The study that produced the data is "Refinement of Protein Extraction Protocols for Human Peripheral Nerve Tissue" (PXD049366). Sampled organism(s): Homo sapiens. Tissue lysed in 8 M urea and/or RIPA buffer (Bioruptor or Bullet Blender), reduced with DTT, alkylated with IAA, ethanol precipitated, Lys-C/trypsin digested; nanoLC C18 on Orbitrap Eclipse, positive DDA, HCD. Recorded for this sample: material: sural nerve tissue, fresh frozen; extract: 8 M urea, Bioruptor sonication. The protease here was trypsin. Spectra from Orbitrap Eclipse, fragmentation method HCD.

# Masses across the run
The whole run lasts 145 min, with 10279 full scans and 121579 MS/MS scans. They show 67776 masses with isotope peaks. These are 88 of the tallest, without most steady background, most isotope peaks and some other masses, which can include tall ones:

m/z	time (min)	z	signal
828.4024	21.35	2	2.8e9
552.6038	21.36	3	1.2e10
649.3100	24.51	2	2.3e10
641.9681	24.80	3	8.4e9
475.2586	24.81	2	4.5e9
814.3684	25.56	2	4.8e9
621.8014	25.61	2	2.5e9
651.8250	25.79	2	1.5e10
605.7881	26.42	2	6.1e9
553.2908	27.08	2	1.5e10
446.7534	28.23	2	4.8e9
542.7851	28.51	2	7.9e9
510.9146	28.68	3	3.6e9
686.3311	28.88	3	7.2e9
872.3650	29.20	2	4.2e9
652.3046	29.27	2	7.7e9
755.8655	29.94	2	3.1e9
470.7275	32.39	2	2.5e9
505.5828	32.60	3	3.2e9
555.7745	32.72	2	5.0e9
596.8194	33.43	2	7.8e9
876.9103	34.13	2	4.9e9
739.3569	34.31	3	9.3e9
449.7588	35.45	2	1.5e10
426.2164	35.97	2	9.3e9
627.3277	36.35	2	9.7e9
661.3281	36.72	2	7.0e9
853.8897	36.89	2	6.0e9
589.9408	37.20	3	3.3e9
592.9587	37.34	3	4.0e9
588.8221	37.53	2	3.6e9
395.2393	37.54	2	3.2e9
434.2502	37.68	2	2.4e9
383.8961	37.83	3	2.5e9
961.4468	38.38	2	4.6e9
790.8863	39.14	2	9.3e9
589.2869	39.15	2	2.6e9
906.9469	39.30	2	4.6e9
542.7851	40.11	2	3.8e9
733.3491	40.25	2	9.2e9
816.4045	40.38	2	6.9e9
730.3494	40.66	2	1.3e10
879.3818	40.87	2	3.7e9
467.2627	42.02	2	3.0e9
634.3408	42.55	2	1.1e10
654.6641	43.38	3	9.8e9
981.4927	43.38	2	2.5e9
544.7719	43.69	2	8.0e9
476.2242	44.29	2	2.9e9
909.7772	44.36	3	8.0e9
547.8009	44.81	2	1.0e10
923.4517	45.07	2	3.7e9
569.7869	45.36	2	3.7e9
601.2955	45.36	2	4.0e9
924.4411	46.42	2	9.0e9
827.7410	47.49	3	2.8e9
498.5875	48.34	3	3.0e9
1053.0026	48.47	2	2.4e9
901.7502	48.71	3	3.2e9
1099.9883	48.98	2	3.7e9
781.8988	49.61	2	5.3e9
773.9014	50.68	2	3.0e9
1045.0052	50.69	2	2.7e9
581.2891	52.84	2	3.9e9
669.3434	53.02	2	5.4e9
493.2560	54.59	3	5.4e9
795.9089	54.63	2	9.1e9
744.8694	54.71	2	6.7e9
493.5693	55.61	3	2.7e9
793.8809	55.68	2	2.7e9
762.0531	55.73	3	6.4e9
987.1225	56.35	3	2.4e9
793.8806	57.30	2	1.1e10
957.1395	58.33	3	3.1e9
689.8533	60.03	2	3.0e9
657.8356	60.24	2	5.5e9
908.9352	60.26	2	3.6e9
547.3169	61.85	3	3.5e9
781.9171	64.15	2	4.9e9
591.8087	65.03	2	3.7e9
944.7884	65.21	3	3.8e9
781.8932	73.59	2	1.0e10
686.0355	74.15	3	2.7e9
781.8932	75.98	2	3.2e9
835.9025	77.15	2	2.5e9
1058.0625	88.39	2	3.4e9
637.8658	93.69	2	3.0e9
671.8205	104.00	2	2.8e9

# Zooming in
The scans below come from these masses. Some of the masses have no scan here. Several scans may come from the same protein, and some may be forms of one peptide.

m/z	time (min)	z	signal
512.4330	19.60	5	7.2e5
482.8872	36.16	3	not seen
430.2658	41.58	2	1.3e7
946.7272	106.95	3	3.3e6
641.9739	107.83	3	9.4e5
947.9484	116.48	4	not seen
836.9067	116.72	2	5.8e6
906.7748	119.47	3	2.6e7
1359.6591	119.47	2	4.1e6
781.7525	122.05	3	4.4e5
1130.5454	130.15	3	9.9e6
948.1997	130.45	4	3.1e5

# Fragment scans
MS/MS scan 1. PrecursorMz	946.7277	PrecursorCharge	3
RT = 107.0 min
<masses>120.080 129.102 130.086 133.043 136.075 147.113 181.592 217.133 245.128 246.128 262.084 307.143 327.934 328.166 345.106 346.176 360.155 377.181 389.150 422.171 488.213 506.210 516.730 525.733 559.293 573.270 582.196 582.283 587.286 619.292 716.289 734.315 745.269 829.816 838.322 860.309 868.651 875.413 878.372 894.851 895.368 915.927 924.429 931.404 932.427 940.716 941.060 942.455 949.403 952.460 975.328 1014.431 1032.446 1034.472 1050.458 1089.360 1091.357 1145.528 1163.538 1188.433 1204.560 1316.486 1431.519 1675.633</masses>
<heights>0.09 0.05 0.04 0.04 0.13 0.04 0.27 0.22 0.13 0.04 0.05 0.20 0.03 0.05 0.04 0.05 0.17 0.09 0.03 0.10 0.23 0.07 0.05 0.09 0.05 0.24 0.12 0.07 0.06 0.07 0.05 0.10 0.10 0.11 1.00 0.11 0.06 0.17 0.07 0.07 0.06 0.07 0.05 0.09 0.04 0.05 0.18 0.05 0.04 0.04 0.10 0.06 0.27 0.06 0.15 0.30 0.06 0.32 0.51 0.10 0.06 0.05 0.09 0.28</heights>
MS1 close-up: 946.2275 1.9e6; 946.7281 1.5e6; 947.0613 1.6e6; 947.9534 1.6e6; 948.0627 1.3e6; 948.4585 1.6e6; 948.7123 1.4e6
Peptide call: PFTC(+57.02)LDGSATIPFDQVNDDYC(+57.02)DC(+57.02)K, probability 0.99
Source protein: Glucosidase 2 subunit beta (PRKCSH, P14314)
Matched peaks: 120.08 -> imm. F; 129.10 -> y1-H2O; 130.09 -> y1-NH3; 133.04 -> imm. C(cam); 136.08 -> imm. Y; 147.11 -> y1; 217.13 -> a2; 245.13 -> b2; 262.08 -> TC(+57.02) internal; 307.14 -> y2; 328.17 -> b3-H2O; 345.11 -> NDD internal; 346.18 -> b3; 360.16 -> PFD internal; 389.15 -> C(+57.02)LD internal; 422.17 -> y3; 488.21 -> PFDQ internal; 506.21 -> b4; 582.20 -> y4; 587.29 -> PFDQV internal; 619.29 -> b5; 734.32 -> b6; 745.27 -> y5; 829.82 -> y13-NH3^2; 838.32 -> y13^2; 878.37 -> b8; 894.85 -> y14^2; 931.40 -> b9-H2O; 940.72 -> precursor-H2O^3; 941.06 -> precursor-NH3^3; 949.40 -> b9; 975.33 -> y7; 1032.45 -> b10-H2O; 1050.46 -> b10; 1089.36 -> y8; 1145.53 -> b11-H2O; 1163.54 -> b11; 1188.43 -> y9; 1316.49 -> y10; 1431.52 -> y11; 1675.63 -> y13

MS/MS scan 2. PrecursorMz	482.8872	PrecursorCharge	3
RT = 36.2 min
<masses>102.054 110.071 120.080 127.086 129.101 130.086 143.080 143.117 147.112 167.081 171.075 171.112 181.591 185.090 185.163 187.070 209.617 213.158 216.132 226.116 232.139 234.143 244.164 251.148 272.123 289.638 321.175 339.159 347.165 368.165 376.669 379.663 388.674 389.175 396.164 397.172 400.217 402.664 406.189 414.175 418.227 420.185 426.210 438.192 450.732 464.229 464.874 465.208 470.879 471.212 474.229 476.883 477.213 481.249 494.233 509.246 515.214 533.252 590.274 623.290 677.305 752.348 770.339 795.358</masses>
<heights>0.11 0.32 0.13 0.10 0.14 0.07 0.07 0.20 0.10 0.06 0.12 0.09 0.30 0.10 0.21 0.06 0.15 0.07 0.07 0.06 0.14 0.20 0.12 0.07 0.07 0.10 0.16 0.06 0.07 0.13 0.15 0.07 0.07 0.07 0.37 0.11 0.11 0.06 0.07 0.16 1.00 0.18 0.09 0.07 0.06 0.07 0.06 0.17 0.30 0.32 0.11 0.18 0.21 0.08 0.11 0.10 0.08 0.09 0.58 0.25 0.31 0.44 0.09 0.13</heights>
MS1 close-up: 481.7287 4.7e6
Peptide call: EFHLNESGDPSSK, probability 0.99
Source protein: Protein SET (SET, Q01105) (or a close relative)
Matched peaks: 102.05 -> a1; 110.07 -> imm. H; 120.08 -> imm. F; 129.10 -> y1-H2O; 130.09 -> y1-NH3; 147.11 -> y1; 167.08 -> PS-H2O internal; 185.09 -> PS internal; 209.62 -> y4^2; 216.13 -> y2-H2O; 234.14 -> y2; 251.15 -> HL internal; 272.12 -> PSS internal; 321.18 -> y3; 339.16 -> y7^2; 376.67 -> b6-H2O^2; 396.16 -> b3-H2O; 400.22 -> y4-H2O; 414.18 -> b3; 418.23 -> y4; 420.19 -> b7-H2O^2; 476.88 -> precursor-H2O^3; 477.21 -> precursor-NH3^3; 494.23 -> HLNE internal; 509.25 -> b4-H2O; 515.21 -> b9^2; 533.25 -> y5; 590.27 -> y6; 623.29 -> b5-H2O; 677.31 -> y7; 770.34 -> b6

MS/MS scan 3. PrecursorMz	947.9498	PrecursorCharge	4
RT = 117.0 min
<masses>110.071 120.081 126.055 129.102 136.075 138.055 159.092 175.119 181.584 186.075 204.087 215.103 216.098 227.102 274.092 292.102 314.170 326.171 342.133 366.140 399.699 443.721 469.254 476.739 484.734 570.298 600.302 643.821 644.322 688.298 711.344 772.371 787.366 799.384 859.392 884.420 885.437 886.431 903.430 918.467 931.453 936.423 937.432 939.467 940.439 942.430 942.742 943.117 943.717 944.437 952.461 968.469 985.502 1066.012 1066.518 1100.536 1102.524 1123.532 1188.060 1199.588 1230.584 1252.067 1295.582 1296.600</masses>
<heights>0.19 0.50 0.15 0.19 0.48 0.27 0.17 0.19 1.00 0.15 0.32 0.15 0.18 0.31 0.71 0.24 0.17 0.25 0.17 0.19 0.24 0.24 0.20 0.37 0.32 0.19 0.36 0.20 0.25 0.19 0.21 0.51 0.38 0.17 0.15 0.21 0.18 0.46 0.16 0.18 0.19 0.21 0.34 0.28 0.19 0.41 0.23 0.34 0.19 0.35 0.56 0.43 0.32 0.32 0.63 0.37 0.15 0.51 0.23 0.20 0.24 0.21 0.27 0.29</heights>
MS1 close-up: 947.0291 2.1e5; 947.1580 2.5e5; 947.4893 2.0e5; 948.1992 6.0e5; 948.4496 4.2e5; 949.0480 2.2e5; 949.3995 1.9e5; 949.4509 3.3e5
Peptide call: TPEVTC(+57.02)VVVDVSQEDPEVQFNWYVDGVEVHNAK, probability 0.90
Source protein: Immunoglobulin heavy constant gamma 4 (IGHG4, P01861)
Matched peaks: 110.07 -> imm. H; 120.08 -> imm. F; 129.10 -> y1-H2O; 136.08 -> imm. Y; 159.09 -> imm. W; 314.17 -> VVD internal; 326.17 -> PEV internal; 469.25 -> y4; 484.73 -> y9^2; 688.30 -> b6; 787.37 -> b7; 886.43 -> b8; 903.43 -> y15^2; 944.44 -> y16-NH3^2; 968.47 -> y9; 985.50 -> b9; 1066.01 -> y18^2; 1066.52 -> y18^2 13C; 1100.54 -> b10; 1123.53 -> y19^2; 1188.06 -> y20^2; 1199.59 -> b11; 1252.07 -> y21^2; 1295.58 -> y22^2

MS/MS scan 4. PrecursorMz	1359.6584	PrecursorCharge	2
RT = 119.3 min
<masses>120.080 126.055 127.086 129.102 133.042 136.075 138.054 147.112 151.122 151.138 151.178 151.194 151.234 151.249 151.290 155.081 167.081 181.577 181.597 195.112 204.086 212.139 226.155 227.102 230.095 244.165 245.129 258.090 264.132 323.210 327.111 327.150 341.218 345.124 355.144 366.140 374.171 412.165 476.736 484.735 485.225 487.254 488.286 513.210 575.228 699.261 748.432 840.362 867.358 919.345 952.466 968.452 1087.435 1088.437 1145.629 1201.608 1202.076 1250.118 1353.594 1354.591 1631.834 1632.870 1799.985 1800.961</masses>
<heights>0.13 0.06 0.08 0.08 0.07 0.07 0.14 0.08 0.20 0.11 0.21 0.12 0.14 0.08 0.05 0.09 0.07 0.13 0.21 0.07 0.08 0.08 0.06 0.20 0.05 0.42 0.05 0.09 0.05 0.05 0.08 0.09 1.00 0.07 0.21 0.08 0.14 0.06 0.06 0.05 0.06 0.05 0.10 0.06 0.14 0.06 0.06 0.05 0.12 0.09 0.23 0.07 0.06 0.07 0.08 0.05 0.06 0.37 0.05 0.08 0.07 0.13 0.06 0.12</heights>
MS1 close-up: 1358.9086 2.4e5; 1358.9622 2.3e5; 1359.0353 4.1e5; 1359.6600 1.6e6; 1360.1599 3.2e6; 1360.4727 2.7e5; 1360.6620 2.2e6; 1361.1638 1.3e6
Peptide call: YGPPC(+57.02)PSC(+57.02)PAPEFLGGPSVFLFPPK, probability 0.90
Source protein: Immunoglobulin heavy constant gamma 4 (IGHG4, P01861)
Matched peaks: 120.08 -> imm. F; 129.10 -> y1-H2O; 133.04 -> imm. C(cam); 136.08 -> imm. Y; 147.11 -> y1; 226.16 -> y2-H2O; 244.17 -> y2; 323.21 -> y3-H2O; 327.11 -> C(+57.02)PS-H2O internal; 341.22 -> y3; 345.12 -> C(+57.02)PS internal; 355.14 -> PPC(+57.02) internal; 374.17 -> PEF internal; 412.17 -> GPPC(+57.02) internal; 487.25 -> PEFL internal; 488.29 -> y4; 513.21 -> PSC(+57.02)PA internal; 575.23 -> b5; 699.26 -> PPC(+57.02)PSC(+57.02) internal; 748.43 -> y6; 919.35 -> b8; 1087.44 -> b10; 1088.44 -> b10 13C; 1145.63 -> y11; 1799.99 -> y17

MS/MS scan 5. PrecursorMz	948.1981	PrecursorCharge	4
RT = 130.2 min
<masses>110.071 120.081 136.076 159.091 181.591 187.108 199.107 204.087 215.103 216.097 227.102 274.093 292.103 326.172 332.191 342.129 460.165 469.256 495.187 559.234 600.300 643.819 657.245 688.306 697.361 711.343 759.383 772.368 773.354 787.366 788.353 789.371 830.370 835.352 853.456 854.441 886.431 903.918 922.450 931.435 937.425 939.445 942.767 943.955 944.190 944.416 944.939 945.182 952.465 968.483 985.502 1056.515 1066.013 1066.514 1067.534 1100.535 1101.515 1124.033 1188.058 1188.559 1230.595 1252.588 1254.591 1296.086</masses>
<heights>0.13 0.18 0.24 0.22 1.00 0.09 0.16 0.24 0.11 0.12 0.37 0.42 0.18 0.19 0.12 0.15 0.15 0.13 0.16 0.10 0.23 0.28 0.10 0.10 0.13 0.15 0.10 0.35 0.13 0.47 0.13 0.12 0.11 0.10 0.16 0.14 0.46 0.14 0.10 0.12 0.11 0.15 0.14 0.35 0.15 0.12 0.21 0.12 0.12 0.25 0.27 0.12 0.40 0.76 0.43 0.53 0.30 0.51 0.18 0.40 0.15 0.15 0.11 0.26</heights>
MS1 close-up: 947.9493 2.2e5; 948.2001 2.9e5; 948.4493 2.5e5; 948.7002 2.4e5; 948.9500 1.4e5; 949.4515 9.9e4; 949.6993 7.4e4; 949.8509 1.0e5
Relative to scan 3, this peptide measures about 0.99 Da heavier. Shared peaks include scan 3's b6, b7, b8, b9, b10, y4 and y9. Moved by the same mass, divided by the ion's charge: that scan's y15^2 to 903.92, y18^2 to 1066.51, y19^2 to 1124.03, y20^2 to 1188.56, y21^2 to 1252.59.
Peptide call: TPEVTC(+57.02)VVVDVSQEDPEVQFN(+0.98)WYVDGVEVHNAK, probability 0.60 / TPEVTC(+57.02)VVVDVSQEDPEVQ(+0.98)FNWYVDGVEVHNAK, probability 0.25 / TPEVTC(+57.02)VVVDVSQEDPEVQFNWYVDGVEVHNAK with an M+1 precursor, probability 0.10
Source protein: Immunoglobulin heavy constant gamma 4 (IGHG4, P01861)
Matched peaks for the first candidate: 110.07 -> imm. H; 120.08 -> imm. F; 136.08 -> imm. Y; 159.09 -> imm. W; 187.11 -> VS internal; 199.11 -> b2; 215.10 -> VD internal; 216.10 -> SQ internal; 227.10 -> PE internal; 326.17 -> PEV internal; 332.19 -> y3; 342.13 -> EDP internal; 460.17 -> SQED internal; 469.26 -> y4; 688.31 -> b6; 697.36 -> y6; 711.34 -> y18^3; 787.37 -> b7; 853.46 -> y8; 886.43 -> b8; 903.92 -> y15^2; 943.96 -> precursor-NH3^4; 944.94 -> y16-NH3^2; 968.48 -> y9; 985.50 -> b9; 1066.51 -> y18^2; 1067.53 -> y10; 1100.54 -> b10; 1124.03 -> y19^2; 1188.56 -> y20^2; 1230.60 -> y11; 1252.59 -> y21^2; 1296.09 -> y22^2

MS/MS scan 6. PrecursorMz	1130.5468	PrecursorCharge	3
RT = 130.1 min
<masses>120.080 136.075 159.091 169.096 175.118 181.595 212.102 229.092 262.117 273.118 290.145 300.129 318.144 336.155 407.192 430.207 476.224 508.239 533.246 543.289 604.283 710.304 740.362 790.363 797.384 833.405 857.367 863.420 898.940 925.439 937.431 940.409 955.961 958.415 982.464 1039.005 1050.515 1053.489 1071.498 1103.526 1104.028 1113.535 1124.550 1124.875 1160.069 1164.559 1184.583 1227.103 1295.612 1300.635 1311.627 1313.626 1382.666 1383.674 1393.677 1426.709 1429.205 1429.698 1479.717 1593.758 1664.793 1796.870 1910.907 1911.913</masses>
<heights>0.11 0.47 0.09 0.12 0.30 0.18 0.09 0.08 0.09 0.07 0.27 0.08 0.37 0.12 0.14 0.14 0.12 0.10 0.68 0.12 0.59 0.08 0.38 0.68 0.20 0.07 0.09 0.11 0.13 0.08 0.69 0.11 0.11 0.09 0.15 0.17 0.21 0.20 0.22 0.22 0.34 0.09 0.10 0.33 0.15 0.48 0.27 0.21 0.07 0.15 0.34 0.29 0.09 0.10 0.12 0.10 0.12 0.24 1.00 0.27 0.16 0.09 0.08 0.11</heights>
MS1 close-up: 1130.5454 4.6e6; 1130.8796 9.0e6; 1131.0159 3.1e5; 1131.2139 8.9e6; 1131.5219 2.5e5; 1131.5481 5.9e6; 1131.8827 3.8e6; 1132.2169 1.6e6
Peptide call: ATYATSDFTLLELNNAANPAFNLFWAGWDR, probability 0.99
Source protein: Protease 1 (P15636, Achromobacter lyticus), a common contaminant
Matched peaks: 120.08 -> imm. F; 136.08 -> imm. Y; 159.09 -> imm. W; 169.10 -> PA internal; 175.12 -> y1; 212.10 -> NP internal; 229.09 -> NN internal; 262.12 -> FN internal; 273.12 -> y2-NH3; 290.15 -> y2; 300.13 -> NNA internal; 318.14 -> b3-H2O; 336.16 -> b3; 407.19 -> b4; 430.21 -> NPAF internal; 476.22 -> y3; 508.24 -> b5; 533.25 -> y4; 543.29 -> PAFNL internal; 604.28 -> y5; 710.30 -> b7; 740.36 -> y12^2; 790.36 -> y6; 797.38 -> y13^2; 857.37 -> b8; 925.44 -> y16^2; 937.43 -> y7; 940.41 -> b9-H2O; 958.42 -> b9; 982.46 -> y17^2; 1039.01 -> y18^2; 1050.52 -> y8; 1053.49 -> b10-H2O; 1071.50 -> b10; 1103.53 -> y19^2; 1104.03 -> y19^2 13C; 1124.55 -> precursor-H2O^3; 1124.88 -> precursor-NH3^3; 1160.07 -> y20^2; 1164.56 -> y9; 1184.58 -> b11; 1295.61 -> b12-H2O; 1311.63 -> y10; 1313.63 -> b12; 1382.67 -> y11; 1383.67 -> y11 13C; 1426.71 -> b13; 1479.72 -> y12; 1593.76 -> y13; 1664.79 -> y14; 1796.87 -> b17; 1910.91 -> b18; 1911.91 -> b18 13C

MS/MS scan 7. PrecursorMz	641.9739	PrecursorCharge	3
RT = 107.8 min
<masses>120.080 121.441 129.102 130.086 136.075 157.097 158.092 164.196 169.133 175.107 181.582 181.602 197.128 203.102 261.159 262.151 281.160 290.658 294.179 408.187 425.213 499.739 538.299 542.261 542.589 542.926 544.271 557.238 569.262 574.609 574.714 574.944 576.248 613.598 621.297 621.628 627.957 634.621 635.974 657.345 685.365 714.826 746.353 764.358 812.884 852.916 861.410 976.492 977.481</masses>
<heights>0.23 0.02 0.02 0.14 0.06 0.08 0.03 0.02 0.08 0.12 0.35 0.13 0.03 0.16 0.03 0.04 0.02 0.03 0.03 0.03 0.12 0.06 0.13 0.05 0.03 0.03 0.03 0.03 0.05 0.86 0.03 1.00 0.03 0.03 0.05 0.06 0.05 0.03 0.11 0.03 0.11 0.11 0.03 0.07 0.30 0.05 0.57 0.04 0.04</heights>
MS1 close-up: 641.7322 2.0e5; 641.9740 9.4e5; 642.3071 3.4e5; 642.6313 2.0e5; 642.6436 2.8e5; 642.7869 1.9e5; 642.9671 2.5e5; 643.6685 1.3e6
Peptide call: TTPPVLDSDGSFFLYSR with a sodium ion in place of a proton (+21.982 Da); the site is not settled, probability 0.90
Source protein: Immunoglobulin heavy constant gamma 4 (IGHG4, P01861)
Matched peaks: 120.08 -> imm. F; 136.08 -> imm. Y; 158.09 -> y1-NH3; 175.11 -> a2; 203.10 -> b2; 262.15 -> y2; 294.18 -> PPV internal; 408.19 -> y3-NH3; 425.21 -> y3; 538.30 -> y4; 542.26 -> y14^3; 544.27 -> PPVLD(+21.98) internal; 574.61 -> y15^3; 574.94 -> y15^3 13C; 635.97 -> precursor-H2O^3; 685.37 -> y5; 714.83 -> y12^2; 764.36 -> y13^2; 812.88 -> y14^2; 861.41 -> y15^2; 976.49 -> y8

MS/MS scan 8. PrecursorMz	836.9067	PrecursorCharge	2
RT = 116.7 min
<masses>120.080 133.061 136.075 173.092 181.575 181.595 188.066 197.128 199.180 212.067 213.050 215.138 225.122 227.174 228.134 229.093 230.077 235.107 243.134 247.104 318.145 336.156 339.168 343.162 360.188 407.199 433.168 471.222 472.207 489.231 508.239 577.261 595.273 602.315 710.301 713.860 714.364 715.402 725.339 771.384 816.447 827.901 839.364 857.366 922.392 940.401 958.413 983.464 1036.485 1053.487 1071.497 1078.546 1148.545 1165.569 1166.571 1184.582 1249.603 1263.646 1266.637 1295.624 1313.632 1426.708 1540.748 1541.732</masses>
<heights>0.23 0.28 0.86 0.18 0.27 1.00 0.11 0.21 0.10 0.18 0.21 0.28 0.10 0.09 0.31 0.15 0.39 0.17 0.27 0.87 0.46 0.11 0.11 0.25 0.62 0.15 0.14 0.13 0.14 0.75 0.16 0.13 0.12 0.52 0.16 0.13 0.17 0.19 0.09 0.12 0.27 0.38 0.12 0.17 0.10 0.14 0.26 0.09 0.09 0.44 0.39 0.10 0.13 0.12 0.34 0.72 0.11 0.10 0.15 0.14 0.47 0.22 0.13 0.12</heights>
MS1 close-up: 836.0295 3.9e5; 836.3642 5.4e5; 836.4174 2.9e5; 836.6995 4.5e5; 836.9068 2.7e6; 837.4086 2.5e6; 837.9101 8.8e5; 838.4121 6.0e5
Compared with scan 6, this peptide measures about 1716.82 Da lighter. Shared peaks include scan 6's b5, b7, b8, b9, b10, b11, b12 and b13.
Peptide call: ATYATSDFTLLELNN, probability 0.99
Source protein: Protease 1 (P15636, Achromobacter lyticus), a common contaminant
Matched peaks: 120.08 -> imm. F; 133.06 -> y1; 136.08 -> imm. Y; 173.09 -> b2; 197.13 -> TL-H2O internal; 199.18 -> LL-CO internal; 215.14 -> TL internal; 225.12 -> LE-H2O internal; 227.17 -> LL internal; 228.13 -> LN internal; 229.09 -> y2-H2O; 230.08 -> y2-NH3; 235.11 -> YA internal; 243.13 -> LE internal; 247.10 -> y2; 318.15 -> b3-H2O; 336.16 -> b3; 343.16 -> y3-NH3; 360.19 -> y3; 407.20 -> b4; 471.22 -> y4-H2O; 472.21 -> y4-NH3; 489.23 -> y4; 508.24 -> b5; 577.26 -> b6-H2O; 595.27 -> b6; 602.32 -> y5; 710.30 -> b7; 715.40 -> y6; 816.45 -> y7; 827.90 -> precursor-H2O^2; 839.36 -> b8-H2O; 857.37 -> b8; 940.40 -> b9-H2O; 958.41 -> b9; 1053.49 -> b10-H2O; 1071.50 -> b10; 1078.55 -> y9; 1148.55 -> y10-NH3; 1165.57 -> y10; 1166.57 -> b11-H2O; 1184.58 -> b11; 1249.60 -> y11-NH3; 1266.64 -> y11; 1295.62 -> b12-H2O; 1313.63 -> b12; 1426.71 -> b13; 1540.75 -> b14

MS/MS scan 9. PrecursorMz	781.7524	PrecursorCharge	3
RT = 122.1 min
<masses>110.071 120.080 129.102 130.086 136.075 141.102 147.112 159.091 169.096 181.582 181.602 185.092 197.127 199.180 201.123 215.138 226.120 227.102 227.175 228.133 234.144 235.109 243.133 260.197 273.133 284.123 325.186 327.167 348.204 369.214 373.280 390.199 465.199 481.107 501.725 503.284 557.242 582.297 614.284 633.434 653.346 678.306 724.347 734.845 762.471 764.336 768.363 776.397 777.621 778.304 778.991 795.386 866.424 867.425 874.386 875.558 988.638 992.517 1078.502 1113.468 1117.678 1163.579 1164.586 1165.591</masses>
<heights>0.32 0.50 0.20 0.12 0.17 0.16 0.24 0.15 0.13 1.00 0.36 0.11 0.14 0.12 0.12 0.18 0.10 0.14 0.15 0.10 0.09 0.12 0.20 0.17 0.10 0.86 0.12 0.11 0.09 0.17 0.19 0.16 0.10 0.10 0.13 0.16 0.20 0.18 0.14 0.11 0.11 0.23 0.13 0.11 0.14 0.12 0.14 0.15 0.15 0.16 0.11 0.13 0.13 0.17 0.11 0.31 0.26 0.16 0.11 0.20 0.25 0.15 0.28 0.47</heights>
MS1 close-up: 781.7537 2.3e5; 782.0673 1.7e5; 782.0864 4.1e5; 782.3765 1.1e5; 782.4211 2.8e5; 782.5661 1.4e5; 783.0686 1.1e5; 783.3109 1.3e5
Peptide call: PLHYAADC(+57.02)GQLEILEFLLLK, probability 0.99
Source protein: Myotrophin (MTPN, P58546)
Matched peaks: 110.07 -> imm. H; 120.08 -> imm. F; 129.10 -> y1-H2O; 130.09 -> y1-NH3; 136.08 -> imm. Y; 147.11 -> y1; 260.20 -> y2; 348.20 -> b3; 373.28 -> y3; 390.20 -> LEF internal; 503.28 -> ILEF internal; 557.24 -> b10^2; 582.30 -> b5; 633.43 -> y5; 653.35 -> b6; 678.31 -> b12^2; 734.85 -> b13^2; 762.47 -> y6; 768.36 -> b7; 875.56 -> y7; 988.64 -> y8; 1113.47 -> b10; 1117.68 -> y9

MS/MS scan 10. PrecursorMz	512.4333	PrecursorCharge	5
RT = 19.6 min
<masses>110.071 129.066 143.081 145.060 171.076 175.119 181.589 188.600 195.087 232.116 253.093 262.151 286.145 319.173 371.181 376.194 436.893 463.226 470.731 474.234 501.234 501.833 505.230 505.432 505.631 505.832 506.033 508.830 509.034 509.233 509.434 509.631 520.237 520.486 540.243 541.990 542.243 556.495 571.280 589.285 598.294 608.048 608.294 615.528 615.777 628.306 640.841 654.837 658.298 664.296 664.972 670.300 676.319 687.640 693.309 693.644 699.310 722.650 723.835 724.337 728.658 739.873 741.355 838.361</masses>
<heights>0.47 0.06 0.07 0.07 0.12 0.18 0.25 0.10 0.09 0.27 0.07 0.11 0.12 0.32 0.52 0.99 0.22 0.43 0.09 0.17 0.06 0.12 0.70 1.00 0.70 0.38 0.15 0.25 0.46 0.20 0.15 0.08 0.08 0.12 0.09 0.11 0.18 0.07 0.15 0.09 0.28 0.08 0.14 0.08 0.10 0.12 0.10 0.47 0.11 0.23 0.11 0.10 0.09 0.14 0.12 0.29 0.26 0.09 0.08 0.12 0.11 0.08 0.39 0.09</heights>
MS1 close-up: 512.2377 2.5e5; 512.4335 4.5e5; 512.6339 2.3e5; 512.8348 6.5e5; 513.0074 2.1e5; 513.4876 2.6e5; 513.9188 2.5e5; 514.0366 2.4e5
Peptide call: VSTHDQELGHLNN(+0.98)HHGGSSSSGGSR, probability 0.40 / VSTHDQELGHLN(+0.98)NHHGGSSSSGGSR, probability 0.30 / VSTHDQ(+0.98)ELGHLNNHHGGSSSSGGSR, probability 0.10
Source protein: EMILIN-1 (EMILIN1, Q9Y6C2), if the peptide is right
Matched peaks for the first candidate: 110.07 -> imm. H; 175.12 -> y1; 188.60 -> y4^2; 232.12 -> y5^2; 262.15 -> y2; 319.17 -> y3; 376.19 -> y4; 463.23 -> y5; 508.83 -> precursor-H2O^5; 509.03 -> precursor-H2O^5 13C; 509.23 -> precursor-H2O^5 13C2; 509.43 -> precursor-H2O^5 13C3; 540.24 -> b5; 670.30 -> b19^3; 699.31 -> b20^3; 723.84 -> b13^2; 724.34 -> b13^2 13C; 838.36 -> y10

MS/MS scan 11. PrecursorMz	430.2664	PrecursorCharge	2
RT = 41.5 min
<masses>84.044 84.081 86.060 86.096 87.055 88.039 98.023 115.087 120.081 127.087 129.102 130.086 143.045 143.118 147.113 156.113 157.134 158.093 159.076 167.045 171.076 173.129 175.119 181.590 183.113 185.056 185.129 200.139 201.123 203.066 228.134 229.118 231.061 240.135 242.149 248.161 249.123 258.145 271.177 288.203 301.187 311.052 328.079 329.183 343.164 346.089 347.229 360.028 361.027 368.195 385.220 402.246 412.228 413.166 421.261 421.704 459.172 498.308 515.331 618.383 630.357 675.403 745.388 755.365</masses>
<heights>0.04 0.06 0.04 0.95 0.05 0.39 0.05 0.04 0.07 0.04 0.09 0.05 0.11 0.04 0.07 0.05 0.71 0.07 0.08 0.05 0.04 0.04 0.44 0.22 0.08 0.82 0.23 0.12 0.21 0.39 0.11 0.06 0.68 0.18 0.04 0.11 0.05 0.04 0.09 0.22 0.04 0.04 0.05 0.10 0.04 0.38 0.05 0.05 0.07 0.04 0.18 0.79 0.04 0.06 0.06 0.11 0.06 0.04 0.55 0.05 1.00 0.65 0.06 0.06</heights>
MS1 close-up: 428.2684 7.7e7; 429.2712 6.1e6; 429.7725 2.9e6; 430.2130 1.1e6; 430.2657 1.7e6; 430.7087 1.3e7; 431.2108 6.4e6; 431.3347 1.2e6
Peptide call: ALGSLAVTK, probability 0.99
Source protein: Transgelin (TAGLN, Q01995)
Matched peaks: 84.08 -> imm. K-NH3; 86.10 -> imm. L/I; 129.10 -> y1-H2O; 130.09 -> y1-NH3; 147.11 -> y1; 157.13 -> a2; 185.13 -> b2; 201.12 -> y4-NH3^2; 240.14 -> LGS-H2O internal; 242.15 -> b3; 248.16 -> y2; 258.15 -> LGS internal; 301.19 -> a4; 329.18 -> b4; 347.23 -> y3; 421.26 -> precursor-H2O^2; 618.38 -> y6; 675.40 -> y7

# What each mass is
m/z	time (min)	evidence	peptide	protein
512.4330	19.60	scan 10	VSTHDQELGHLNN(+0.98)HHGGSSSSGGSR (only a guess)	EMILIN1, if the peptide is right
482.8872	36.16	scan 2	EFHLNESGDPSSK	SET (or a close relative)
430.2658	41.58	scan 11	ALGSLAVTK	TAGLN
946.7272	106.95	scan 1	PFTC(+57.02)LDGSATIPFDQVNDDYC(+57.02)DC(+57.02)K	PRKCSH
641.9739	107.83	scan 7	TTPPVLDSDGSFFLYSR with a sodium ion in place of a proton (+21.982 Da); the site is not settled	IGHG4
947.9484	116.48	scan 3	TPEVTC(+57.02)VVVDVSQEDPEVQFNWYVDGVEVHNAK	IGHG4
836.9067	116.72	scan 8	ATYATSDFTLLELNN	Protease 1 (P15636) of Achromobacter lyticus, a contaminant
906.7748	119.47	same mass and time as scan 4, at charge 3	YGPPC(+57.02)PSC(+57.02)PAPEFLGGPSVFLFPPK	IGHG4
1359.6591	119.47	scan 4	YGPPC(+57.02)PSC(+57.02)PAPEFLGGPSVFLFPPK	IGHG4
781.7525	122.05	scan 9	PLHYAADC(+57.02)GQLEILEFLLLK	MTPN
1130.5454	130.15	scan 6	ATYATSDFTLLELNNAANPAFNLFWAGWDR	Protease 1 (P15636) of Achromobacter lyticus, a contaminant
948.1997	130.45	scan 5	TPEVTC(+57.02)VVVDVSQEDPEVQFN(+0.98)WYVDGVEVHNAK (modification uncertain)	IGHG4

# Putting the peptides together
- Scans 3, 4, 5 and 7: 3 peptides of Immunoglobulin heavy constant gamma 4 (IGHG4, P01861). These scans cover residues 102-126, 136-168 and 273-289 of its 396 residues.
- Scans 6 and 8: 2 peptides of Protease 1 (P15636, Achromobacter lyticus), a common contaminant. These scans cover residues 312-341 of its 653 residues.